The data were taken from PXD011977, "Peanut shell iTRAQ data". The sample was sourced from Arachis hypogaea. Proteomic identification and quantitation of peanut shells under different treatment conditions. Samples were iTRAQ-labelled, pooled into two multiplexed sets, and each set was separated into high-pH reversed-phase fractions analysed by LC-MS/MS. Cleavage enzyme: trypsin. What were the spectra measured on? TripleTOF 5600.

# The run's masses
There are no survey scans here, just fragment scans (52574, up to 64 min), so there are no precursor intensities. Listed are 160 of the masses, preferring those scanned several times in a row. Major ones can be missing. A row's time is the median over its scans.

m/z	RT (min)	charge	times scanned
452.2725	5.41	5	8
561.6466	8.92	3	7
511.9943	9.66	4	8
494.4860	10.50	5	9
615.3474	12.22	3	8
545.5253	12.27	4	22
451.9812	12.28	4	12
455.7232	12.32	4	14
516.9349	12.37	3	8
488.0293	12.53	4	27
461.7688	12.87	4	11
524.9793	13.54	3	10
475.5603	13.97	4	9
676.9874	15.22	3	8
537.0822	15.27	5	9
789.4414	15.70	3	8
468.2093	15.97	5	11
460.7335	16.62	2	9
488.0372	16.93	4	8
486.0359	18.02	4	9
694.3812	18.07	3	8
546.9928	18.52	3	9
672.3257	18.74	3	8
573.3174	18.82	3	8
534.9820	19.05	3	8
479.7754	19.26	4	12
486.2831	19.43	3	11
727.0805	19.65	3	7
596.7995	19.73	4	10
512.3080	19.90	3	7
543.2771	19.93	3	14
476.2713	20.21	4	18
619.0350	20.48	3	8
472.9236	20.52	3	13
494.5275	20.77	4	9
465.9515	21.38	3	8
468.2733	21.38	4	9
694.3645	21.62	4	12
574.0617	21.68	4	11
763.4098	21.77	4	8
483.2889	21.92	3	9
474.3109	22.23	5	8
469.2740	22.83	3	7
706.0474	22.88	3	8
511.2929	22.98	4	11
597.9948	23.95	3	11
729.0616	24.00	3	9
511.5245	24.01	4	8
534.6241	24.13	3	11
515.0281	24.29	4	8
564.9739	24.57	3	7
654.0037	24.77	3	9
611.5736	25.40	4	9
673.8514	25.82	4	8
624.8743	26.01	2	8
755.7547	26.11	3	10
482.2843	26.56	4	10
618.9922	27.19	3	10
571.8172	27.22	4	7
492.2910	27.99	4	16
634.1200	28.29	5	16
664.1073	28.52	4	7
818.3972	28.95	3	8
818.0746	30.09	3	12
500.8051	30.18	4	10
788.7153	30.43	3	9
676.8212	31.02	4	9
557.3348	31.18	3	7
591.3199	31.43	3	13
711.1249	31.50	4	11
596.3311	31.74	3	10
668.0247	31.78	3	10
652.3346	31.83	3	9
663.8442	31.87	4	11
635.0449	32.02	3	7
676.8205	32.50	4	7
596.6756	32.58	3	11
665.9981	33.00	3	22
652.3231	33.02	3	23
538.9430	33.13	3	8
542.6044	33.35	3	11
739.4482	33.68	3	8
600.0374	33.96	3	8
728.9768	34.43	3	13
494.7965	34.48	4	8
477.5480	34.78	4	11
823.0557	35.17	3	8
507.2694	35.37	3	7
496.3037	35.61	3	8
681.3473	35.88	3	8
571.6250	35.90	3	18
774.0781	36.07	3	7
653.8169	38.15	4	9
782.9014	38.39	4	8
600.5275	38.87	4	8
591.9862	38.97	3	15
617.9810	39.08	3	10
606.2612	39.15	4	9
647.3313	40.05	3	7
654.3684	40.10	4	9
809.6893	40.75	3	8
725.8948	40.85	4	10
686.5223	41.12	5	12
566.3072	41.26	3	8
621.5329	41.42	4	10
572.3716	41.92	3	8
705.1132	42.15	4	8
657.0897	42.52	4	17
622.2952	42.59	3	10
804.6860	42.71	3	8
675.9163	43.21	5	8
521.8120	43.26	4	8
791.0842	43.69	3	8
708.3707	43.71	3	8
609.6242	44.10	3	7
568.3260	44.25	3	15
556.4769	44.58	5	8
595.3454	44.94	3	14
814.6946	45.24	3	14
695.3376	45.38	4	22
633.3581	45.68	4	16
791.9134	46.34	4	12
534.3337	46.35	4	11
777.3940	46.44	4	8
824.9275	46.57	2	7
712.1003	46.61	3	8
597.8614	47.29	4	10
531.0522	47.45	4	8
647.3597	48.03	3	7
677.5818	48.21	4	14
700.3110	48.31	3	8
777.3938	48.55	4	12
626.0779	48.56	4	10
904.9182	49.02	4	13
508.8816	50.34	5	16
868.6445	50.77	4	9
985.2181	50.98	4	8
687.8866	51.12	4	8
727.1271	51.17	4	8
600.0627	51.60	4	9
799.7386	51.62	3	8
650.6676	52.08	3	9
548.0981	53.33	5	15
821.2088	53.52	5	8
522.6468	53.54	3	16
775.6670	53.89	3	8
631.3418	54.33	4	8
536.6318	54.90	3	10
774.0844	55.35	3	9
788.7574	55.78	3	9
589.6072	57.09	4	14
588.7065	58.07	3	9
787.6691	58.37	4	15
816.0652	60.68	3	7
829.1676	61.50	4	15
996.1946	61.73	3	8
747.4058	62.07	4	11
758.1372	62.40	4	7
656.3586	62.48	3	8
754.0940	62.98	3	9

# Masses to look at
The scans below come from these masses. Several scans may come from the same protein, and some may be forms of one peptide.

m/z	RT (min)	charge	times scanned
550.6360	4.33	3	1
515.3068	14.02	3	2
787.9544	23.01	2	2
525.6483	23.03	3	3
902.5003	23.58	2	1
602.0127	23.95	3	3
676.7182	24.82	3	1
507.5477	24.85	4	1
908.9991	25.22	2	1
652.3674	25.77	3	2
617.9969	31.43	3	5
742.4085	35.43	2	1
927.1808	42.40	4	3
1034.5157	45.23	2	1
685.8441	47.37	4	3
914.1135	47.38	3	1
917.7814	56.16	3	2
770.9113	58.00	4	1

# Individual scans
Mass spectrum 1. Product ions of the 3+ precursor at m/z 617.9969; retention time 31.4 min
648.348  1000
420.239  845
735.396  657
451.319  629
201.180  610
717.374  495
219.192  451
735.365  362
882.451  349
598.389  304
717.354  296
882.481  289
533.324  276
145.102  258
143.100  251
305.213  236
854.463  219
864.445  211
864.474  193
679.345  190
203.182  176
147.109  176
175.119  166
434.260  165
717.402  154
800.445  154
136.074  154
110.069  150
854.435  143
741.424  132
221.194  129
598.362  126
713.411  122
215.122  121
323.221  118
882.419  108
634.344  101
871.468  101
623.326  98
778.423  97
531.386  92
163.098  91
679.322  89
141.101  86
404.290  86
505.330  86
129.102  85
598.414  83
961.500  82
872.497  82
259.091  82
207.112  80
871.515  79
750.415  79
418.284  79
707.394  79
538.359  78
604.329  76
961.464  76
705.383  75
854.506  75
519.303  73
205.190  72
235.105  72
Peptide: [+304.2054]-DIDSFVASDFK[+304.2054] - 99%
Protein: Bifunctional dihydrofolate reductase-thymidylate synthase (Ahy_B10g106092, A0A444XA45)
Peak annotations:
648.348  1000 b3
420.239  845 b1
735.396  657 ?
451.319  629 y1
201.180  610 ?
717.374  495 b4-18
219.192  451 ?
735.365  362 ?
882.451  349 b5
598.389  304 y2
717.354  296 ?
882.481  289 ?
533.324  276 b2
145.102  258 ?
143.100  251 ?
305.213  236 cleaved tag
854.463  219 y5-17
864.445  211 b5-18
864.474  193 ?
679.345  190 ?
203.182  176 ?
147.109  176 ?
175.119  166 ?
434.260  165 ?
717.402  154 ?
800.445  154 y4
136.074  154 ?
110.069  150 ?
854.435  143 ?
741.424  132 ?
221.194  129 ?
598.362  126 ?
713.411  122 y3
215.122  121 ?
323.221  118 ?
882.419  108 ?
634.344  101 ?
871.468  101 ?
623.326  98 ?
778.423  97 ?
531.386  92 ?
163.098  91 ?
679.322  89 ?
141.101  86 ?
404.290  86 ?
505.330  86 a2
129.102  85 ?
598.414  83 ?
961.500  82 ?
872.497  82 ?
259.091  82 ?
207.112  80 int SF-28
871.515  79 ?
750.415  79 ?
418.284  79 ?
707.394  79 ?
538.359  78 ?
604.329  76 ?
961.464  76 ?
705.383  75 ?
854.506  75 ?
519.303  73 ?
205.190  72 ?
235.105  72 int SF

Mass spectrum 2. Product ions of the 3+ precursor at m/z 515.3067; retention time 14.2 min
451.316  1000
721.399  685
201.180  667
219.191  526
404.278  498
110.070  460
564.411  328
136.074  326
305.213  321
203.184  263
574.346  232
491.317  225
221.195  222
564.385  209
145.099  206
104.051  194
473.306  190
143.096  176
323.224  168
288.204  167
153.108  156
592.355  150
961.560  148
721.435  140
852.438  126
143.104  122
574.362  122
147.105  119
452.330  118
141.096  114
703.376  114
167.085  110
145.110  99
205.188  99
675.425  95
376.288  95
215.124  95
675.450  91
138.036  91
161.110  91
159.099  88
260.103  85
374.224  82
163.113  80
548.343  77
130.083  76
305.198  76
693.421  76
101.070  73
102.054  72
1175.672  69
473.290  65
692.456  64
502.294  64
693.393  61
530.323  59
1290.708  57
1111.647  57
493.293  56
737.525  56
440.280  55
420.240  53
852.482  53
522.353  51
Peptide: [+304.2054]-VSTEMQLK[+304.2054] - 99%
Protein: Uncharacterized protein (Ahy_A10g049345, A0A445B6X0)
Peak annotations:
451.316  1000 y1
721.399  685 b4
201.180  667 ?
219.191  526 ?
404.278  498 b1
110.070  460 ?
564.411  328 ?
136.074  326 ?
305.213  321 cleaved tag
203.184  263 ?
574.346  232 b3-18
491.317  225 ?
221.195  222 ?
564.385  209 ?
145.099  206 ?
104.051  194 imm. M
473.306  190 b2-18
143.096  176 ?
323.224  168 ?
288.204  167 ?
153.108  156 ?
592.355  150 b3
961.560  148 ?
721.435  140 ?
852.438  126 b5
143.104  122 ?
574.362  122 ?
147.105  119 ?
452.330  118 ?
141.096  114 ?
703.376  114 ?
167.085  110 ?
145.110  99 ?
205.188  99 ?
675.425  95 y3-17
376.288  95 a1
215.124  95 ?
675.450  91 ?
138.036  91 ?
161.110  91 ?
159.099  88 ?
260.103  85 ?
374.224  82 ?
163.113  80 ?
548.343  77 ?
130.083  76 ?
305.198  76 ?
693.421  76 ?
101.070  73 imm. Q
102.054  72 imm. E
1175.672  69 ?
473.290  65 ?
692.456  64 y3
502.294  64 ?
693.393  61 ?
530.323  59 ?
1290.708  57 ?
1111.647  57 ?
493.293  56 ?
737.525  56 ?
440.280  55 ?
420.240  53 ?
852.482  53 ?
522.353  51 ?

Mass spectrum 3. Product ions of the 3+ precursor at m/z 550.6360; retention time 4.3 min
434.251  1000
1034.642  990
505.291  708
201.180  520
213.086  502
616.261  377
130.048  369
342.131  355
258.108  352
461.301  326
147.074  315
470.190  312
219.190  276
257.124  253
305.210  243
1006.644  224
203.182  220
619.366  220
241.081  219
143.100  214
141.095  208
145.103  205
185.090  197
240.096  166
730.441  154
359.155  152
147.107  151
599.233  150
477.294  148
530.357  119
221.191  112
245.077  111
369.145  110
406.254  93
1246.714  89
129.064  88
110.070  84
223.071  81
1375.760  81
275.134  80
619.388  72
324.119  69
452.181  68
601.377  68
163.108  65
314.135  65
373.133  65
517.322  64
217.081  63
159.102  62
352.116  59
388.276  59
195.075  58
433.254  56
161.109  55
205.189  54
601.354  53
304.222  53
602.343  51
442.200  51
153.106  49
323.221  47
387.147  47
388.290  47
Peptide: [+304.2054]-EAPK[+304.2054]PDEQQ - 99%
Protein: 14-3-3 domain-containing protein (Ahy_A07g033487, A0A445C9D4)
Peak annotations:
434.251  1000 b1
1034.642  990 b4
505.291  708 b2
201.180  520 ?
213.086  502 int PD
616.261  377 y5
130.048  369 y1-17
342.131  355 int PDE
258.108  352 y2-17
461.301  326 ?
147.074  315 y1
470.190  312 int PDEQ
219.190  276 ?
257.124  253 y2-18
305.210  243 cleaved tag
1006.644  224 a4
203.182  220 ?
619.366  220 ?
241.081  219 ?
143.100  214 ?
141.095  208 ?
145.103  205 ?
185.090  197 int PD-28
240.096  166 ?
730.441  154 ?
359.155  152 ?
147.107  151 ?
599.233  150 y5-17
477.294  148 a2
530.357  119 int PK[+304.2054]
221.191  112 ?
245.077  111 int DE
369.145  110 ?
406.254  93 a1
1246.714  89 b6
129.064  88 y1-18
110.070  84 ?
223.071  81 ?
1375.760  81 b7
275.134  80 y2
619.388  72 ?
324.119  69 int PDE-18
452.181  68 ?
601.377  68 ?
163.108  65 ?
314.135  65 ?
373.133  65 int DEQ
517.322  64 ?
217.081  63 int DE-28
159.102  62 ?
352.116  59 ?
388.276  59 ?
195.075  58 ?
433.254  56 ?
161.109  55 ?
205.189  54 ?
601.354  53 ?
304.222  53 ?
602.343  51 b3
442.200  51 ?
153.106  49 ?
323.221  47 ?
387.147  47 y3-17
388.290  47 ?

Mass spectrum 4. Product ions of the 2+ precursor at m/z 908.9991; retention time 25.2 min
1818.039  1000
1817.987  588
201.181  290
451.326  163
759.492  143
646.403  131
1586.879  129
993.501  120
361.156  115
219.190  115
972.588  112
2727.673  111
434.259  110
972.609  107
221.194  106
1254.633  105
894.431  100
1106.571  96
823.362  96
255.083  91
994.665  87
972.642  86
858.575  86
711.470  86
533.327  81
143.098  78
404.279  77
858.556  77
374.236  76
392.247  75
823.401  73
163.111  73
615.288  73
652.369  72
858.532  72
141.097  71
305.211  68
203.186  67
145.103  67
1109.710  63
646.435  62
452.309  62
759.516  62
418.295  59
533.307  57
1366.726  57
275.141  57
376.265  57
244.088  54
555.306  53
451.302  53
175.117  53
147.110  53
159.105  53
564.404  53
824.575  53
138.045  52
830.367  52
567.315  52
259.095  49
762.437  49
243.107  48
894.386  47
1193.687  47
Peptide: [+304.2054]-SGSGDDAVLFLK[+304.2054] - 90%
Protein: Pentatricopeptide repeat-containing protein (Ahy_Scaffold8g108422, A0A444WNX2)
Peak annotations:
1818.039  1000 ?
1817.987  588 ?
201.181  290 ?
451.326  163 y1
759.492  143 ?
646.403  131 ?
1586.879  129 ?
993.501  120 ?
361.156  115 ?
219.190  115 ?
972.588  112 ?
2727.673  111 ?
434.259  110 ?
972.609  107 ?
221.194  106 ?
1254.633  105 ?
894.431  100 ?
1106.571  96 b9
823.362  96 ?
255.083  91 ?
994.665  87 y6
972.642  86 ?
858.575  86 ?
711.470  86 y3
533.327  81 ?
143.098  78 ?
404.279  77 ?
858.556  77 ?
374.236  76 ?
392.247  75 b1
823.401  73 ?
163.111  73 ?
615.288  73 ?
652.369  72 ?
858.532  72 ?
141.097  71 ?
305.211  68 ?
203.186  67 ?
145.103  67 ?
1109.710  63 ?
646.435  62 ?
452.309  62 ?
759.516  62 ?
418.295  59 ?
533.307  57 ?
1366.726  57 b11
275.141  57 ?
376.265  57 ?
244.088  54 ?
555.306  53 ?
451.302  53 ?
175.117  53 ?
147.110  53 ?
159.105  53 ?
564.404  53 y2
824.575  53 ?
138.045  52 ?
830.367  52 ?
567.315  52 ?
259.095  49 ?
762.437  49 ?
243.107  48 ?
894.386  47 ?
1193.687  47 ?

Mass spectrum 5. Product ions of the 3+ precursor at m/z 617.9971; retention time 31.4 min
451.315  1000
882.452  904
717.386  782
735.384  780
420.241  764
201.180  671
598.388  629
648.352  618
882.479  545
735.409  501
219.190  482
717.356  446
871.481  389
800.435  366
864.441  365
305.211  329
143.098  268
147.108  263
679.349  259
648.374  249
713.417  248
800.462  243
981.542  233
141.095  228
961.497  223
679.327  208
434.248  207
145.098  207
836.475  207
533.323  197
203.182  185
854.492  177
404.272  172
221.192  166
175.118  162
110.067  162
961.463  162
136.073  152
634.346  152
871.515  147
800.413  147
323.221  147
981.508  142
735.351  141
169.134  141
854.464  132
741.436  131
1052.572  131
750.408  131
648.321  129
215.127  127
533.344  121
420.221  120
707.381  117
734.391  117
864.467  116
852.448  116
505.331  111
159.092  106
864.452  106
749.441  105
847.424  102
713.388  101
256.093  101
Same precursor as scan 1 and at about the same time. Shared peaks include scan 1's b1, b2, b3, b5, y1, y2, y3 and y4.
Peptide: [+304.2054]-DIDSFVASDFK[+304.2054] - 99%
Protein: Bifunctional dihydrofolate reductase-thymidylate synthase (Ahy_B10g106092, A0A444XA45)
Peak annotations:
451.315  1000 y1
882.452  904 b5
717.386  782 b4-18
735.384  780 b4
420.241  764 b1
201.180  671 ?
598.388  629 y2
648.352  618 b3
882.479  545 ?
735.409  501 ?
219.190  482 ?
717.356  446 ?
871.481  389 y5
800.435  366 y4
864.441  365 b5-18
305.211  329 cleaved tag
143.098  268 ?
147.108  263 ?
679.349  259 ?
648.374  249 ?
713.417  248 y3
800.462  243 ?
981.542  233 ?
141.095  228 ?
961.497  223 ?
679.327  208 ?
434.248  207 ?
145.098  207 ?
836.475  207 ?
533.323  197 b2
203.182  185 ?
854.492  177 ?
404.272  172 ?
221.192  166 ?
175.118  162 ?
110.067  162 ?
961.463  162 ?
136.073  152 ?
634.346  152 ?
871.515  147 ?
800.413  147 ?
323.221  147 ?
981.508  142 b6
735.351  141 ?
169.134  141 ?
854.464  132 y5-17
741.436  131 ?
1052.572  131 b7
750.408  131 ?
648.321  129 ?
215.127  127 ?
533.344  121 ?
420.221  120 ?
707.381  117 ?
734.391  117 ?
864.467  116 ?
852.448  116 ?
505.331  111 a2
159.092  106 ?
864.452  106 ?
749.441  105 ?
847.424  102 ?
713.388  101 ?
256.093  101 ?

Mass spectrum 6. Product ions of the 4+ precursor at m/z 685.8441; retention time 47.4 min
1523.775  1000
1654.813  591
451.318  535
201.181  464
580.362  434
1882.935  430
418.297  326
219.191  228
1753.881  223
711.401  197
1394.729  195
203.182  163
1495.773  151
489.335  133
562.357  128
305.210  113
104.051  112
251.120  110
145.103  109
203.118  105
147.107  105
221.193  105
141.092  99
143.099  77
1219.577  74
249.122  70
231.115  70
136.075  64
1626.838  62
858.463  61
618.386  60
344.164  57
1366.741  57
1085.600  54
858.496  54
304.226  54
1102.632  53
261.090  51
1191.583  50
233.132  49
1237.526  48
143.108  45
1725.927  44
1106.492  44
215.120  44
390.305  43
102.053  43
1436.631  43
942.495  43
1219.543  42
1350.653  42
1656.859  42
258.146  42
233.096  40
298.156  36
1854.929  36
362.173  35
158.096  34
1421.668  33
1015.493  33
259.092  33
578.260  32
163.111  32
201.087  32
Peptide: [+304.2054]-LAEQAERYEEMVEFMEK[+304.2054] - 99%
Protein: 14-3-3 domain-containing protein (Ahy_A07g033487, A0A445C9D4)
Peak annotations:
1523.775  1000 b10
1654.813  591 b11
451.318  535 y1
201.181  464 ?
580.362  434 y2
1882.935  430 b13
418.297  326 b1
219.191  228 ?
1753.881  223 b12
711.401  197 y3
1394.729  195 b9
203.182  163 ?
1495.773  151 a10
489.335  133 b2
562.357  128 y2-18
305.210  113 ?
104.051  112 imm. M
251.120  110 ?
145.103  109 ?
203.118  105 ?
147.107  105 ?
221.193  105 ?
141.092  99 ?
143.099  77 ?
1219.577  74 ?
249.122  70 ?
231.115  70 int MV
136.075  64 imm. Y
1626.838  62 ?
858.463  61 y4
618.386  60 b3
344.164  57 ?
1366.741  57 ?
1085.600  54 b7-17
858.496  54 ?
304.226  54 ?
1102.632  53 b7
261.090  51 int EM
1191.583  50 ?
233.132  49 ?
1237.526  48 ?
143.108  45 ?
1725.927  44 ?
1106.492  44 ?
215.120  44 ?
390.305  43 a1
102.053  43 ?
1436.631  43 ?
942.495  43 ?
1219.543  42 ?
1350.653  42 ?
1656.859  42 ?
258.146  42 ?
233.096  40 int EM-28
298.156  36 ?
1854.929  36 a13
362.173  35 ?
158.096  34 ?
1421.668  33 ?
1015.493  33 b14(2+)
259.092  33 int EE
578.260  32 int ERYE
163.111  32 ?
201.087  32 int AE

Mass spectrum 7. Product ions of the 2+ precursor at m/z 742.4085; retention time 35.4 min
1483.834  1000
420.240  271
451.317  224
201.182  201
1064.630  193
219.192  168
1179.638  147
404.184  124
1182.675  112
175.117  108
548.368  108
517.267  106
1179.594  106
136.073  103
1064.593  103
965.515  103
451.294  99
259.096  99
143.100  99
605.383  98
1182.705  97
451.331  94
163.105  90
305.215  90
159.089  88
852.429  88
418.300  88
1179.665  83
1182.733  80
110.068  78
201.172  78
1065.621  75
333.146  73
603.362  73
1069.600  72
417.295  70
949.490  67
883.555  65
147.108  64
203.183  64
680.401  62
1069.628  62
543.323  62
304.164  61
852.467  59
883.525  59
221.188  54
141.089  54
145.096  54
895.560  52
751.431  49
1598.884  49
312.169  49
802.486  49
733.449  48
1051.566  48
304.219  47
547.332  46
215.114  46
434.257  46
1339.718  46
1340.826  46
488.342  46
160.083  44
Peptide: [+304.2054]-DVIGLVNMYR - 90%
Protein: Alpha-galactosidase (Ahy_B10g101837, A0A444X0K5)
Peak annotations:
1483.834  1000 ?
420.240  271 b1
451.317  224 ?
201.182  201 ?
1064.630  193 ?
219.192  168 ?
1179.638  147 ?
404.184  124 ?
1182.675  112 ?
175.117  108 y1
548.368  108 ?
517.267  106 ?
1179.594  106 ?
136.073  103 imm. Y
1064.593  103 y9
965.515  103 y8
451.294  99 ?
259.096  99 ?
143.100  99 ?
605.383  98 ?
1182.705  97 ?
451.331  94 ?
163.105  90 ?
305.215  90 ?
159.089  88 ?
852.429  88 y7
418.300  88 ?
1179.665  83 ?
1182.733  80 ?
110.068  78 ?
201.172  78 ?
1065.621  75 ?
333.146  73 ?
603.362  73 ?
1069.600  72 ?
417.295  70 ?
949.490  67 ?
883.555  65 b6-18
147.108  64 ?
203.183  64 ?
680.401  62 ?
1069.628  62 ?
543.323  62 ?
304.164  61 ?
852.467  59 ?
883.525  59 ?
221.188  54 ?
141.089  54 ?
145.096  54 ?
895.560  52 ?
751.431  49 ?
1598.884  49 ?
312.169  49 ?
802.486  49 b5
733.449  48 ?
1051.566  48 ?
304.219  47 ?
547.332  46 ?
215.114  46 ?
434.257  46 ?
1339.718  46 ?
1340.826  46 ?
488.342  46 ?
160.083  44 ?

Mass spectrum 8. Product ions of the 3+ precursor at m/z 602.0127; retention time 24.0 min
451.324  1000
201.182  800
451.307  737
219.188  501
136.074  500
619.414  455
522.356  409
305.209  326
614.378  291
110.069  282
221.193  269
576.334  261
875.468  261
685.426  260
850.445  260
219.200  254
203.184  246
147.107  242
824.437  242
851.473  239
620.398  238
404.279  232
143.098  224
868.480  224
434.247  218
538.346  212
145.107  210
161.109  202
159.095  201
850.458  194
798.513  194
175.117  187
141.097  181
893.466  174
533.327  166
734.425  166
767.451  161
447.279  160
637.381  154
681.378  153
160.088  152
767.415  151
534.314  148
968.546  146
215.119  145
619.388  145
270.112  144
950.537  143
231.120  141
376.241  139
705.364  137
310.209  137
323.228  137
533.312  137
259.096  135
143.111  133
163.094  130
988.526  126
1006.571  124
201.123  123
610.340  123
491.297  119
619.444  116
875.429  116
Peptide: [+304.2054]-EAAESTLLAYK[+304.2054] - 99%
Protein: a variant or close relative of 14-3-3 domain-containing protein (Ahy_A07g033487, A0A445C9D4)
Peak annotations:
451.324  1000 y1
201.182  800 ?
451.307  737 ?
219.188  501 ?
136.074  500 imm. Y
619.414  455 ?
522.356  409 ?
305.209  326 ?
614.378  291 y2
110.069  282 ?
221.193  269 ?
576.334  261 b3
875.468  261 ?
685.426  260 y3
850.445  260 ?
219.200  254 ?
203.184  246 ?
147.107  242 ?
824.437  242 ?
851.473  239 ?
620.398  238 ?
404.279  232 ?
143.098  224 ?
868.480  224 ?
434.247  218 b1
538.346  212 ?
145.107  210 ?
161.109  202 ?
159.095  201 ?
850.458  194 ?
798.513  194 y4
175.117  187 ?
141.097  181 ?
893.466  174 b6
533.327  166 ?
734.425  166 ?
767.451  161 ?
447.279  160 ?
637.381  154 ?
681.378  153 ?
160.088  152 ?
767.415  151 ?
534.314  148 ?
968.546  146 ?
215.119  145 ?
619.388  145 ?
270.112  144 ?
950.537  143 ?
231.120  141 ?
376.241  139 ?
705.364  137 b4
310.209  137 ?
323.228  137 ?
533.312  137 ?
259.096  135 ?
143.111  133 ?
163.094  130 ?
988.526  126 b7-18
1006.571  124 ?
201.123  123 ?
610.340  123 ?
491.297  119 ?
619.444  116 ?
875.429  116 b6-18

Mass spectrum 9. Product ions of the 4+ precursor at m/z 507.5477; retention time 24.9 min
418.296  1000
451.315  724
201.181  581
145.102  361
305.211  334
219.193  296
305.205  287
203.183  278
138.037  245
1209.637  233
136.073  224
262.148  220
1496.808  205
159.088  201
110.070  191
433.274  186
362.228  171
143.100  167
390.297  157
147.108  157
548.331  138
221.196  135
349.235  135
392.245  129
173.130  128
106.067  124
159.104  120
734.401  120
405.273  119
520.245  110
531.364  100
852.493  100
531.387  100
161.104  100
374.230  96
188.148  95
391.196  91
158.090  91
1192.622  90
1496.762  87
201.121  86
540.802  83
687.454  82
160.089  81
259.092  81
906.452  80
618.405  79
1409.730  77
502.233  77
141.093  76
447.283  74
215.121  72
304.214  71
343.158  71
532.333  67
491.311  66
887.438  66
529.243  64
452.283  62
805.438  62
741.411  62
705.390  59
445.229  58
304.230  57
Peptide: [+304.2054]-IISSIEQK[+304.2054]EESR - 99%
Protein: 14-3-3 domain-containing protein (Ahy_A07g033487, A0A445C9D4)
Peak annotations:
418.296  1000 b1
451.315  724 ?
201.181  581 ?
145.102  361 ?
305.211  334 cleaved tag
219.193  296 ?
305.205  287 ?
203.183  278 ?
138.037  245 ?
1209.637  233 y7
136.073  224 ?
262.148  220 y2
1496.808  205 y10
159.088  201 ?
110.070  191 ?
433.274  186 ?
362.228  171 ?
143.100  167 ?
390.297  157 a1
147.108  157 ?
548.331  138 ?
221.196  135 ?
349.235  135 ?
392.245  129 ?
173.130  128 ?
106.067  124 ?
159.104  120 ?
734.401  120 ?
405.273  119 ?
520.245  110 y4
531.364  100 ?
852.493  100 ?
531.387  100 b2
161.104  100 ?
374.230  96 ?
188.148  95 ?
391.196  91 y3
158.090  91 y1-17
1192.622  90 y7-17
1496.762  87 ?
201.121  86 ?
540.802  83 y6(2+)
687.454  82 ?
160.089  81 ?
259.092  81 ?
906.452  80 ?
618.405  79 b3
1409.730  77 y9
502.233  77 y4-18
141.093  76 ?
447.283  74 ?
215.121  72 ?
304.214  71 ?
343.158  71 ?
532.333  67 ?
491.311  66 ?
887.438  66 ?
529.243  64 ?
452.283  62 ?
805.438  62 y11(2+)
741.411  62 ?
705.390  59 y9(2+)
445.229  58 ?
304.230  57 ?

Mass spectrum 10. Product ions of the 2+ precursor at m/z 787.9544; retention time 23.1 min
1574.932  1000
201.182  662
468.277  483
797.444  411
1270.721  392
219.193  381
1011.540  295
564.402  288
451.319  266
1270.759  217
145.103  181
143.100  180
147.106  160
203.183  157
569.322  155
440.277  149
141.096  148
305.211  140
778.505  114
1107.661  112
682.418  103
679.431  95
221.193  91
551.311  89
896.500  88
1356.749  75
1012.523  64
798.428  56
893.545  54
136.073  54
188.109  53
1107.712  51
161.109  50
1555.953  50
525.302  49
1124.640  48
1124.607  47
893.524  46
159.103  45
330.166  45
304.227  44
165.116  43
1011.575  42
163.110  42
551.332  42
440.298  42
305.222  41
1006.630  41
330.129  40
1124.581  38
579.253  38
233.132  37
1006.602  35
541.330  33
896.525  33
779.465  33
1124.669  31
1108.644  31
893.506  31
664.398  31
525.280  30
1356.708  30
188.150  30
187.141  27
Peptide: [+304.2054]-YTLDVDLK[+304.2054] - 99%
Protein: 60S ribosomal protein L27 (Ahy_B09g094651, A0A444XBZ0)
Peak annotations:
1574.932  1000 p
201.182  662 ?
468.277  483 b1
797.444  411 b4
1270.721  392 ?
219.193  381 ?
1011.540  295 b6
564.402  288 y2
451.319  266 y1
1270.759  217 ?
145.103  181 ?
143.100  180 ?
147.106  160 ?
203.183  157 ?
569.322  155 b2
440.277  149 a1
141.096  148 ?
305.211  140 cleaved tag
778.505  114 y4
1107.661  112 y7
682.418  103 b3
679.431  95 y3
221.193  91 ?
551.311  89 b2-18
896.500  88 b5
1356.749  75 ?
1012.523  64 ?
798.428  56 ?
893.545  54 ?
136.073  54 imm. Y
188.109  53 ?
1107.712  51 ?
161.109  50 ?
1555.953  50 ?
525.302  49 ?
1124.640  48 ?
1124.607  47 b7
893.524  46 y5
159.103  45 ?
330.166  45 int TLD
304.227  44 ?
165.116  43 ?
1011.575  42 ?
163.110  42 ?
551.332  42 ?
440.298  42 ?
305.222  41 ?
1006.630  41 ?
330.129  40 int DVD
1124.581  38 ?
579.253  38 ?
233.132  37 ?
1006.602  35 y6
541.330  33 a2
896.525  33 ?
779.465  33 p-17(2+)
1124.669  31 ?
1108.644  31 ?
893.506  31 ?
664.398  31 b3-18
525.280  30 ?
1356.708  30 ?
188.150  30 ?
187.141  27 ?

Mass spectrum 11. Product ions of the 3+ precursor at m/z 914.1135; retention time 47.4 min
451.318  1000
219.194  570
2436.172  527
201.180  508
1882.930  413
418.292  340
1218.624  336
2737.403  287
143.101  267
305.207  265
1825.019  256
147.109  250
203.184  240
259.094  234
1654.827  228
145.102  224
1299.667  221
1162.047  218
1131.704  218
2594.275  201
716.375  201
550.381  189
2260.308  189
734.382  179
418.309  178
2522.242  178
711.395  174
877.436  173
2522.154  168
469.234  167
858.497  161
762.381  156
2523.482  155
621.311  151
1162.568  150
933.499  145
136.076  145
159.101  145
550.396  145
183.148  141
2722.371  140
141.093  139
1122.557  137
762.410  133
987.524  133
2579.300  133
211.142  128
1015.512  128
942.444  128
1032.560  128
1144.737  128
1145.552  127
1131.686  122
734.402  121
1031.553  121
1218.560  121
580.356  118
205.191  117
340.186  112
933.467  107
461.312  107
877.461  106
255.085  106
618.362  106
The same neutral mass as scan 6, at another charge and at about the same time. The peaks in common include that scan's b1, b11, b13, b14(2+), y1, y2 and y3.
Peptide: [+304.2054]-LAEQAERYEEMVEFMEK[+304.2054] - 99%
Protein: 14-3-3 domain-containing protein (Ahy_A07g033487, A0A445C9D4)
Peak annotations:
451.318  1000 y1
219.194  570 ?
2436.172  527 ?
201.180  508 ?
1882.930  413 b13
418.292  340 b1
1218.624  336 ?
2737.403  287 ?
143.101  267 ?
305.207  265 ?
1825.019  256 ?
147.109  250 ?
203.184  240 ?
259.094  234 ?
1654.827  228 b11
145.102  224 ?
1299.667  221 ?
1162.047  218 y16(2+)
1131.704  218 ?
2594.275  201 ?
716.375  201 ?
550.381  189 ?
2260.308  189 ?
734.382  179 ?
418.309  178 ?
2522.242  178 ?
711.395  174 y3
877.436  173 b12(2+)
2522.154  168 ?
469.234  167 ?
858.497  161 ?
762.381  156 b10(2+)
2523.482  155 ?
621.311  151 ?
1162.568  150 ?
933.499  145 ?
136.076  145 imm. Y
159.101  145 ?
550.396  145 ?
183.148  141 ?
2722.371  140 ?
141.093  139 ?
1122.557  137 ?
762.410  133 ?
987.524  133 y5
2579.300  133 ?
211.142  128 ?
1015.512  128 b14(2+)
942.444  128 ?
1032.560  128 ?
1144.737  128 ?
1145.552  127 b16(2+)
1131.686  122 ?
734.402  121 ?
1031.553  121 ?
1218.560  121 ?
580.356  118 y2
205.191  117 ?
340.186  112 ?
933.467  107 b13-17(2+)
461.312  107 ?
877.461  106 ?
255.085  106 ?
618.362  106 ?

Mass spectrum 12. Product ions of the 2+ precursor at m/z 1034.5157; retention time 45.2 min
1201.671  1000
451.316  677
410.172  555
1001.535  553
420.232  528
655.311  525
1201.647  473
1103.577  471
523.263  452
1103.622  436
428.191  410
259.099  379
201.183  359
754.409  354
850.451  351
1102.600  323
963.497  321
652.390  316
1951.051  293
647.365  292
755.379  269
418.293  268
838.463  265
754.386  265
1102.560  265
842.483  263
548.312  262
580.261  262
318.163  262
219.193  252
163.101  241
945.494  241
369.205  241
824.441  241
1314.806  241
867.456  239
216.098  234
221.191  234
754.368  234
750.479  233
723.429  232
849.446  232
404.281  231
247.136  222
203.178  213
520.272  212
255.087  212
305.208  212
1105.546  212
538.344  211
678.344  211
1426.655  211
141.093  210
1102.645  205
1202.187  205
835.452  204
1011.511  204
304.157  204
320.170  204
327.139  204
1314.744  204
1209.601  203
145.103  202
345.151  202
Peptide: not identified

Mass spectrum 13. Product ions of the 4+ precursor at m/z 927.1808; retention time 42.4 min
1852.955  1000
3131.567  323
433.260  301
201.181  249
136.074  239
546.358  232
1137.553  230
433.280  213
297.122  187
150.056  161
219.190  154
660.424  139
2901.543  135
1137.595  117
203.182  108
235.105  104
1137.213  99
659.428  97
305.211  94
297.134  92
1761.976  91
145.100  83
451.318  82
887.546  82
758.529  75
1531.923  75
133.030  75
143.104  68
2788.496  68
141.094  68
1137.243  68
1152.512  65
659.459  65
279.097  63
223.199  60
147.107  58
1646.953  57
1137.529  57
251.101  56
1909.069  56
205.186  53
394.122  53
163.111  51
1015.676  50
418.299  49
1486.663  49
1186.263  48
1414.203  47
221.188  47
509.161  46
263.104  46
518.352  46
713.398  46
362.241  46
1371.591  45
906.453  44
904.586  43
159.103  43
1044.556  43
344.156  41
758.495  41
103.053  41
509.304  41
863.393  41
Peptide: [+304.2054]-QLIVEK[+304.2054]PDDDFASSDRYEALDDYDFM - 99%
Protein: Eukaryotic translation initiation factor 3 subunit J (Ahy_B05g074405, A0A444YYT7)
Peak annotations:
1852.955  1000 ?
3131.567  323 b22
433.260  301 ?
201.181  249 ?
136.074  239 imm. Y
546.358  232 b2
1137.553  230 b24(3+) 13C
433.280  213 b1
297.122  187 y2
150.056  161 y1
219.190  154 ?
660.424  139 b6(2+)
2901.543  135 b20
1137.595  117 ?
203.182  108 ?
235.105  104 ?
1137.213  99 b24(3+)
659.428  97 b3
305.211  94 cleaved tag
297.134  92 ?
1761.976  91 b10
145.100  83 ?
451.318  82 ?
887.546  82 b5
758.529  75 ?
1531.923  75 b8
133.030  75 ?
143.104  68 ?
2788.496  68 ?
141.094  68 ?
1137.243  68 ?
1152.512  65 ?
659.459  65 ?
279.097  63 ?
223.199  60 ?
147.107  58 ?
1646.953  57 b9
1137.529  57 ?
251.101  56 ?
1909.069  56 b11
205.186  53 ?
394.122  53 int DDY
163.111  51 ?
1015.676  50 ?
418.299  49 ?
1486.663  49 ?
1186.263  48 b25(3+)
1414.203  47 ?
221.188  47 ?
509.161  46 ?
263.104  46 ?
518.352  46 a2
713.398  46 ?
362.241  46 ?
1371.591  45 ?
906.453  44 b18(3+)
904.586  43 ?
159.103  43 ?
1044.556  43 ?
344.156  41 ?
758.495  41 b4
103.053  41 ?
509.304  41 ?
863.393  41 ?

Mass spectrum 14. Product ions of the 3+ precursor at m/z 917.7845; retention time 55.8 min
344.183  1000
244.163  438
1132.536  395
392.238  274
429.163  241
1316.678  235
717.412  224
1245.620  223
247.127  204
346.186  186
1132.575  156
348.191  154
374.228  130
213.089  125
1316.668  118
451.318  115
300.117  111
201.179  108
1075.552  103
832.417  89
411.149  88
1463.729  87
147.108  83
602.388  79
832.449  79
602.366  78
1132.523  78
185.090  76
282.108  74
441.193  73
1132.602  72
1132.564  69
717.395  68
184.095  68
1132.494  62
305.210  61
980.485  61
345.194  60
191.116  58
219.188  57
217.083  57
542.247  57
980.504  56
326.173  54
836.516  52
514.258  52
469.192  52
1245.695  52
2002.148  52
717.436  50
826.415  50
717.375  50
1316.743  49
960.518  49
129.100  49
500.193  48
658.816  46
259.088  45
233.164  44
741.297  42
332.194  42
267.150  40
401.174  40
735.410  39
Peptide: [+304.2054]-DALEVLSM[+15.9949]GEESFSLC[+57.0215]DPK[+304.2054] - 40% / [+304.2054]-QAFEEAIAELDTLGEESYK[+304.2054] - 20%
Peak annotations, assuming the first:
344.183  1000 ?
244.163  438 ?
1132.536  395 ?
392.238  274 a1
429.163  241 ?
1316.678  235 ?
717.412  224 ?
1245.620  223 ?
247.127  204 ?
346.186  186 ?
1132.575  156 ?
348.191  154 ?
374.228  130 ?
213.089  125 ?
1316.668  118 ?
451.318  115 y1
300.117  111 ?
201.179  108 ?
1075.552  103 ?
832.417  89 ?
411.149  88 ?
1463.729  87 ?
147.108  83 ?
602.388  79 ?
832.449  79 ?
602.366  78 ?
1132.523  78 ?
185.090  76 ?
282.108  74 ?
441.193  73 ?
1132.602  72 ?
1132.564  69 ?
717.395  68 ?
184.095  68 ?
1132.494  62 ?
305.210  61 cleaved tag
980.485  61 ?
345.194  60 ?
191.116  58 ?
219.188  57 ?
217.083  57 ?
542.247  57 ?
980.504  56 ?
326.173  54 ?
836.516  52 ?
514.258  52 ?
469.192  52 ?
1245.695  52 ?
2002.148  52 ?
717.436  50 ?
826.415  50 ?
717.375  50 ?
1316.743  49 ?
960.518  49 ?
129.100  49 ?
500.193  48 ?
658.816  46 ?
259.088  45 ?
233.164  44 ?
741.297  42 ?
332.194  42 ?
267.150  40 ?
401.174  40 ?
735.410  39 ?

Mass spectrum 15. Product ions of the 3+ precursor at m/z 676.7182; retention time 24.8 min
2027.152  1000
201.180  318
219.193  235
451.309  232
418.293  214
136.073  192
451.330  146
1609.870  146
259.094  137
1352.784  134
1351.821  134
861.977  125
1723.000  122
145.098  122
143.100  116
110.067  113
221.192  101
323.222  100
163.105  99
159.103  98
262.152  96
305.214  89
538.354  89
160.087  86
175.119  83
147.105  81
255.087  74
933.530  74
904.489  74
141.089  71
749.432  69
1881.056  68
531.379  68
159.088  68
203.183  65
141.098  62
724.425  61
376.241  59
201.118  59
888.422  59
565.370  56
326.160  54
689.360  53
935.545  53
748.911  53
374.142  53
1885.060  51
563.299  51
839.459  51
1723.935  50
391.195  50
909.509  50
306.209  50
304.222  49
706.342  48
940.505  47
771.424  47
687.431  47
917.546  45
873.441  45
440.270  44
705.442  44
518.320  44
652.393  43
Peptide: [+304.2054]-IISSIEQK[+304.2054]EESR selected as M+1 - 80%
Protein: 14-3-3 domain-containing protein (Ahy_A07g033487, A0A445C9D4), if the peptide is right
Peak annotations:
2027.152  1000 p
201.180  318 ?
219.193  235 ?
451.309  232 ?
418.293  214 b1
136.073  192 ?
451.330  146 ?
1609.870  146 y11
259.094  137 ?
1352.784  134 ?
1351.821  134 ?
861.977  125 ?
1723.000  122 ?
145.098  122 ?
143.100  116 ?
110.067  113 ?
221.192  101 ?
323.222  100 ?
163.105  99 ?
159.103  98 ?
262.152  96 y2
305.214  89 cleaved tag
538.354  89 ?
160.087  86 ?
175.119  83 y1
147.105  81 ?
255.087  74 ?
933.530  74 ?
904.489  74 ?
141.089  71 ?
749.432  69 ?
1881.056  68 ?
531.379  68 b2
159.088  68 ?
203.183  65 ?
141.098  62 ?
724.425  61 ?
376.241  59 ?
201.118  59 ?
888.422  59 ?
565.370  56 ?
326.160  54 ?
689.360  53 ?
935.545  53 ?
748.911  53 y10(2+)
374.142  53 ?
1885.060  51 ?
563.299  51 ?
839.459  51 ?
1723.935  50 ?
391.195  50 y3
909.509  50 ?
306.209  50 ?
304.222  49 ?
706.342  48 ?
940.505  47 ?
771.424  47 ?
687.431  47 b4-18
917.546  45 ?
873.441  45 ?
440.270  44 ?
705.442  44 b4
518.320  44 ?
652.393  43 ?

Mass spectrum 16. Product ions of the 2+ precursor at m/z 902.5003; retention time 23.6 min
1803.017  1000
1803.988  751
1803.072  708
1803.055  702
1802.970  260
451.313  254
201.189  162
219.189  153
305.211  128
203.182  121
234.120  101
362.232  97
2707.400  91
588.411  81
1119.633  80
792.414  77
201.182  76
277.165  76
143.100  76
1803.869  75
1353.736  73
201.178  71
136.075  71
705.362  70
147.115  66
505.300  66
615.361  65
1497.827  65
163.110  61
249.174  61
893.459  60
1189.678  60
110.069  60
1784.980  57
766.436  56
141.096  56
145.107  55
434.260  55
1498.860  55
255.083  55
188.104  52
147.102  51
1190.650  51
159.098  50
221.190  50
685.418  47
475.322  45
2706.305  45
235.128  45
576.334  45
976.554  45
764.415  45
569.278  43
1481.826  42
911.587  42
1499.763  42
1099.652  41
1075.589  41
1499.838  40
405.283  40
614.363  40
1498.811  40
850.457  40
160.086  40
The same neutral mass as scan 8, at another charge and at about the same time. Recurring here: that scan's b3, b4, b6, y1 and y3.
Peptide: [+304.2054]-EAAESTLLAYK[+304.2054] - 90%
Protein: a variant or close relative of 14-3-3 domain-containing protein (Ahy_A07g033487, A0A445C9D4)
Peak annotations:
1803.017  1000 ?
1803.988  751 ?
1803.072  708 ?
1803.055  702 ?
1802.970  260 ?
451.313  254 y1
201.189  162 ?
219.189  153 ?
305.211  128 ?
203.182  121 ?
234.120  101 ?
362.232  97 ?
2707.400  91 ?
588.411  81 ?
1119.633  80 b8
792.414  77 b5
201.182  76 ?
277.165  76 ?
143.100  76 ?
1803.869  75 ?
1353.736  73 b10
201.178  71 ?
136.075  71 imm. Y
705.362  70 b4
147.115  66 ?
505.300  66 b2
615.361  65 ?
1497.827  65 ?
163.110  61 ?
249.174  61 ?
893.459  60 b6
1189.678  60 ?
110.069  60 ?
1784.980  57 ?
766.436  56 ?
141.096  56 ?
145.107  55 ?
434.260  55 b1
1498.860  55 ?
255.083  55 ?
188.104  52 ?
147.102  51 ?
1190.650  51 b9
159.098  50 ?
221.190  50 ?
685.418  47 y3
475.322  45 ?
2706.305  45 ?
235.128  45 ?
576.334  45 b3
976.554  45 ?
764.415  45 a5
569.278  43 ?
1481.826  42 ?
911.587  42 y5
1499.763  42 ?
1099.652  41 y7
1075.589  41 ?
1499.838  40 ?
405.283  40 ?
614.363  40 ?
1498.811  40 ?
850.457  40 ?
160.086  40 ?

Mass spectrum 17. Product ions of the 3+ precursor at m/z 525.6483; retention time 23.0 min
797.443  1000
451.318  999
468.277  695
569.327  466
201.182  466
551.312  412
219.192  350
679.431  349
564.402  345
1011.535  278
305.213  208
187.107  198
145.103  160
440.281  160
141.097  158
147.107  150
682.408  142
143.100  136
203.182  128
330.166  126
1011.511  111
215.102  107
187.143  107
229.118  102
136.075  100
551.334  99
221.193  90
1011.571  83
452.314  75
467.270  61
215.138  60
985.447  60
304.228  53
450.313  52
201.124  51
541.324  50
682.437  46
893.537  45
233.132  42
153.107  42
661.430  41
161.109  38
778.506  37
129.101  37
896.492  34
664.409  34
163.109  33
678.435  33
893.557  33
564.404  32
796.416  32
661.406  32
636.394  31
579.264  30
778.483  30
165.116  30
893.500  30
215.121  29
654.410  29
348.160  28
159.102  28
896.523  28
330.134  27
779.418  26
The same neutral mass as scan 10, at another charge and at about the same time. The peaks in common include that scan's b4, b5, b6, y1, y2, y3, y4 and y5.
Peptide: [+304.2054]-YTLDVDLK[+304.2054] - 99%
Protein: 60S ribosomal protein L27 (Ahy_B09g094651, A0A444XBZ0)
Peak annotations:
797.443  1000 b4
451.318  999 y1
468.277  695 b1
569.327  466 b2
201.182  466 ?
551.312  412 b2-18
219.192  350 ?
679.431  349 y3
564.402  345 y2
1011.535  278 b6
305.213  208 cleaved tag
187.107  198 int DV-28
145.103  160 ?
440.281  160 a1
141.097  158 ?
147.107  150 ?
682.408  142 b3
143.100  136 ?
203.182  128 ?
330.166  126 int TLD
1011.511  111 ?
215.102  107 int DV
187.143  107 int TL-28
229.118  102 int LD
136.075  100 imm. Y
551.334  99 ?
221.193  90 ?
1011.571  83 ?
452.314  75 ?
467.270  61 ?
215.138  60 int TL
985.447  60 ?
304.228  53 ?
450.313  52 ?
201.124  51 int LD-28
541.324  50 a2
682.437  46 ?
893.537  45 y5
233.132  42 ?
153.107  42 ?
661.430  41 y3-18
161.109  38 ?
778.506  37 y4
129.101  37 ?
896.492  34 b5
664.409  34 b3-18
163.109  33 ?
678.435  33 ?
893.557  33 ?
564.404  32 ?
796.416  32 ?
661.406  32 ?
636.394  31 ?
579.264  30 ?
778.483  30 ?
165.116  30 ?
893.500  30 ?
215.121  29 ?
654.410  29 a3
348.160  28 ?
159.102  28 ?
896.523  28 ?
330.134  27 ?
779.418  26 b4-18

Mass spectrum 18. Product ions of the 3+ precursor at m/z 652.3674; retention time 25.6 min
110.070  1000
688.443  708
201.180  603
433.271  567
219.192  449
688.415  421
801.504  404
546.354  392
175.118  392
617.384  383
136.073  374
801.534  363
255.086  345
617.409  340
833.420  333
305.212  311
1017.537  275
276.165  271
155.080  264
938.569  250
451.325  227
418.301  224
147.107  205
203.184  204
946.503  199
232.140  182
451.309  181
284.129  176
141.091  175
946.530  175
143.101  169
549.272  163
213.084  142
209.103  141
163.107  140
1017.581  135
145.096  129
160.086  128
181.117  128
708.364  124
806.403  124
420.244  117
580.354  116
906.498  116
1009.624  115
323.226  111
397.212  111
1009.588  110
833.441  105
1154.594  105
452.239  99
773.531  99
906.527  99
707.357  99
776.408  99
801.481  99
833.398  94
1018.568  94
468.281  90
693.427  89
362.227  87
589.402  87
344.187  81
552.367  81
Peptide: [+304.2054]-QLAALHALGNISGETR - 99%
Protein: 26S proteasome non-ATPase regulatory subunit 5 (Ahy_B03g066161, A0A445A3B3)
Peak annotations:
110.070  1000 imm. H
688.443  708 b4
201.180  603 ?
433.271  567 b1
219.192  449 ?
688.415  421 ?
801.504  404 b5
546.354  392 b2
175.118  392 y1
617.384  383 b3
136.073  374 ?
801.534  363 ?
255.086  345 ?
617.409  340 ?
833.420  333 y8
305.212  311 cleaved tag
1017.537  275 y10
276.165  271 y2
155.080  264 ?
938.569  250 b6
451.325  227 ?
418.301  224 ?
147.107  205 ?
203.184  204 ?
946.503  199 y9
232.140  182 ?
451.309  181 ?
284.129  176 ?
141.091  175 ?
946.530  175 ?
143.101  169 ?
549.272  163 y5
213.084  142 ?
209.103  141 ?
163.107  140 ?
1017.581  135 ?
145.096  129 ?
160.086  128 ?
181.117  128 ?
708.364  124 ?
806.403  124 ?
420.244  117 ?
580.354  116 ?
906.498  116 ?
1009.624  115 b7
323.226  111 ?
397.212  111 ?
1009.588  110 ?
833.441  105 ?
1154.594  105 y11
452.239  99 ?
773.531  99 ?
906.527  99 ?
707.357  99 ?
776.408  99 ?
801.481  99 ?
833.398  94 ?
1018.568  94 ?
468.281  90 ?
693.427  89 ?
362.227  87 ?
589.402  87 a3
344.187  81 ?
552.367  81 ?

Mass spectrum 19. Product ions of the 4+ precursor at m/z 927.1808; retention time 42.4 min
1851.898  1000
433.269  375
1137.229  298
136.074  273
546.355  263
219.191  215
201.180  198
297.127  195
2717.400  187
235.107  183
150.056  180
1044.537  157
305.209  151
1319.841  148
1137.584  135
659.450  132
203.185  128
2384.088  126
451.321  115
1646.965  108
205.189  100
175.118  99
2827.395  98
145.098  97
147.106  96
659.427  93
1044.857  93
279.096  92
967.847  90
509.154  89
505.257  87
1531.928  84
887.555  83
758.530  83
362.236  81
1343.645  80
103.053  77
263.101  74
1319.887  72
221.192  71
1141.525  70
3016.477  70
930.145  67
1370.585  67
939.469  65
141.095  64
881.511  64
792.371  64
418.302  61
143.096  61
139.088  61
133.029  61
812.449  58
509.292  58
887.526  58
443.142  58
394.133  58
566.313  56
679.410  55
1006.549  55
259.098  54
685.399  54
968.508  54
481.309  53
The same precursor as scan 13 and at about the same time. Recurring here: that scan's b1, b2, b5, b8, b9, b24(3+), y1 and y2.
Peptide: [+304.2054]-QLIVEK[+304.2054]PDDDFASSDRYEALDDYDFM - 99%
Protein: Eukaryotic translation initiation factor 3 subunit J (Ahy_B05g074405, A0A444YYT7)
Peak annotations:
1851.898  1000 ?
433.269  375 b1
1137.229  298 b24(3+)
136.074  273 imm. Y
546.355  263 b2
219.191  215 ?
201.180  198 ?
297.127  195 y2
2717.400  187 b18
235.107  183 ?
150.056  180 y1
1044.537  157 b22(3+)
305.209  151 ?
1319.841  148 b6
1137.584  135 ?
659.450  132 b3
203.185  128 ?
2384.088  126 ?
451.321  115 ?
1646.965  108 b9
205.189  100 ?
175.118  99 ?
2827.395  98 ?
145.098  97 ?
147.106  96 ?
659.427  93 ?
1044.857  93 ?
279.096  92 ?
967.847  90 b20(3+)
509.154  89 int DDYD
505.257  87 ?
1531.928  84 b8
887.555  83 b5
758.530  83 ?
362.236  81 ?
1343.645  80 ?
103.053  77 ?
263.101  74 ?
1319.887  72 ?
221.192  71 ?
1141.525  70 ?
3016.477  70 b21
930.145  67 b19(3+)
1370.585  67 ?
939.469  65 ?
141.095  64 ?
881.511  64 b10(2+)
792.371  64 ?
418.302  61 ?
143.096  61 ?
139.088  61 ?
133.029  61 ?
812.449  58 ?
509.292  58 ?
887.526  58 ?
443.142  58 int PDDD
394.133  58 ?
566.313  56 ?
679.410  55 ?
1006.549  55 ?
259.098  54 ?
685.399  54 ?
968.508  54 ?
481.309  53 ?

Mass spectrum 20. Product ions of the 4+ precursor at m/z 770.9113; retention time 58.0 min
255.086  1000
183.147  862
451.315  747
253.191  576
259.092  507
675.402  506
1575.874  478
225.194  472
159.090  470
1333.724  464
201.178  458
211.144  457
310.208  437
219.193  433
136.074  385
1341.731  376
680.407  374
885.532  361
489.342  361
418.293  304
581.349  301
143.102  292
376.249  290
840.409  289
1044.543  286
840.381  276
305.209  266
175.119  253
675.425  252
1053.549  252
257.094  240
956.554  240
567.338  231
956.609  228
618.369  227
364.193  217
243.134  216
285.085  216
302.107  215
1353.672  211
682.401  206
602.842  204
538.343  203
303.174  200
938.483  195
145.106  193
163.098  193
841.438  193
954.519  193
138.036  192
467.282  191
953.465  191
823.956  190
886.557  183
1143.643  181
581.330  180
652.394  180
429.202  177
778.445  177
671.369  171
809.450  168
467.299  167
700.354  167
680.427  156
Peptide: unknown

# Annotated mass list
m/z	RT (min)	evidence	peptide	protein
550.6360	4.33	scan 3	[+304.2054]-EAPK[+304.2054]PDEQQ	14-3-3 domain-containing protein (A0A445C9D4)
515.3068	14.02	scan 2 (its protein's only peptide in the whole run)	[+304.2054]-VSTEMQLK[+304.2054]	Uncharacterized protein (A0A445B6X0) (rests on one peptide)
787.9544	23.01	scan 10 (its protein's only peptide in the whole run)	[+304.2054]-YTLDVDLK[+304.2054]	60S ribosomal protein L27 (A0A444XBZ0) (rests on one peptide)
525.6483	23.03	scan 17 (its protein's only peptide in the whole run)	[+304.2054]-YTLDVDLK[+304.2054]	60S ribosomal protein L27 (A0A444XBZ0) (rests on one peptide)
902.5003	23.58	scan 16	[+304.2054]-EAAESTLLAYK[+304.2054]	a variant or close relative of 14-3-3 domain-containing protein (A0A445C9D4)
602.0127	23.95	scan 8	[+304.2054]-EAAESTLLAYK[+304.2054]	a variant or close relative of 14-3-3 domain-containing protein (A0A445C9D4)
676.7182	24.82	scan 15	[+304.2054]-IISSIEQK[+304.2054]EESR selected as M+1 (uncertain)	14-3-3 domain-containing protein (A0A445C9D4), if the peptide is right
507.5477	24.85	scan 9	[+304.2054]-IISSIEQK[+304.2054]EESR	14-3-3 domain-containing protein (A0A445C9D4)
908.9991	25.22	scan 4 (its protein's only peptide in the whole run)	[+304.2054]-SGSGDDAVLFLK[+304.2054]	Pentatricopeptide repeat-containing protein (A0A444WNX2) (rests on one peptide)
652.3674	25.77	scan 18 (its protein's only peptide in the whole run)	[+304.2054]-QLAALHALGNISGETR	26S proteasome non-ATPase regulatory subunit 5 (A0A445A3B3) (rests on one peptide)
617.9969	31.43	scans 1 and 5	[+304.2054]-DIDSFVASDFK[+304.2054]	Bifunctional dihydrofolate reductase-thymidylate synthase (A0A444XA45)
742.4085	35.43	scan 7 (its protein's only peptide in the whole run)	[+304.2054]-DVIGLVNMYR	Alpha-galactosidase (A0A444X0K5) (rests on one peptide)
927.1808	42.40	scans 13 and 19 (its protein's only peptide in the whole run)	[+304.2054]-QLIVEK[+304.2054]PDDDFASSDRYEALDDYDFM	Eukaryotic translation initiation factor 3 subunit J (A0A444YYT7) (rests on one peptide)
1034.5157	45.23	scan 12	no label	-
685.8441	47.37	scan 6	[+304.2054]-LAEQAERYEEMVEFMEK[+304.2054]	14-3-3 domain-containing protein (A0A445C9D4)
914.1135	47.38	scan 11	[+304.2054]-LAEQAERYEEMVEFMEK[+304.2054]	14-3-3 domain-containing protein (A0A445C9D4)
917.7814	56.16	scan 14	[+304.2054]-DALEVLSM[+15.9949]GEESFSLC[+57.0215]DPK[+304.2054] (only a guess)	-
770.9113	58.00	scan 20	no label	-

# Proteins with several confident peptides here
- Scans 3, 6, 8, 9, 11 and 16: 4 peptides of 14-3-3 domain-containing protein (Ahy_A07g033487, A0A445C9D4) or of its close relatives. Scan 15 may belong here too.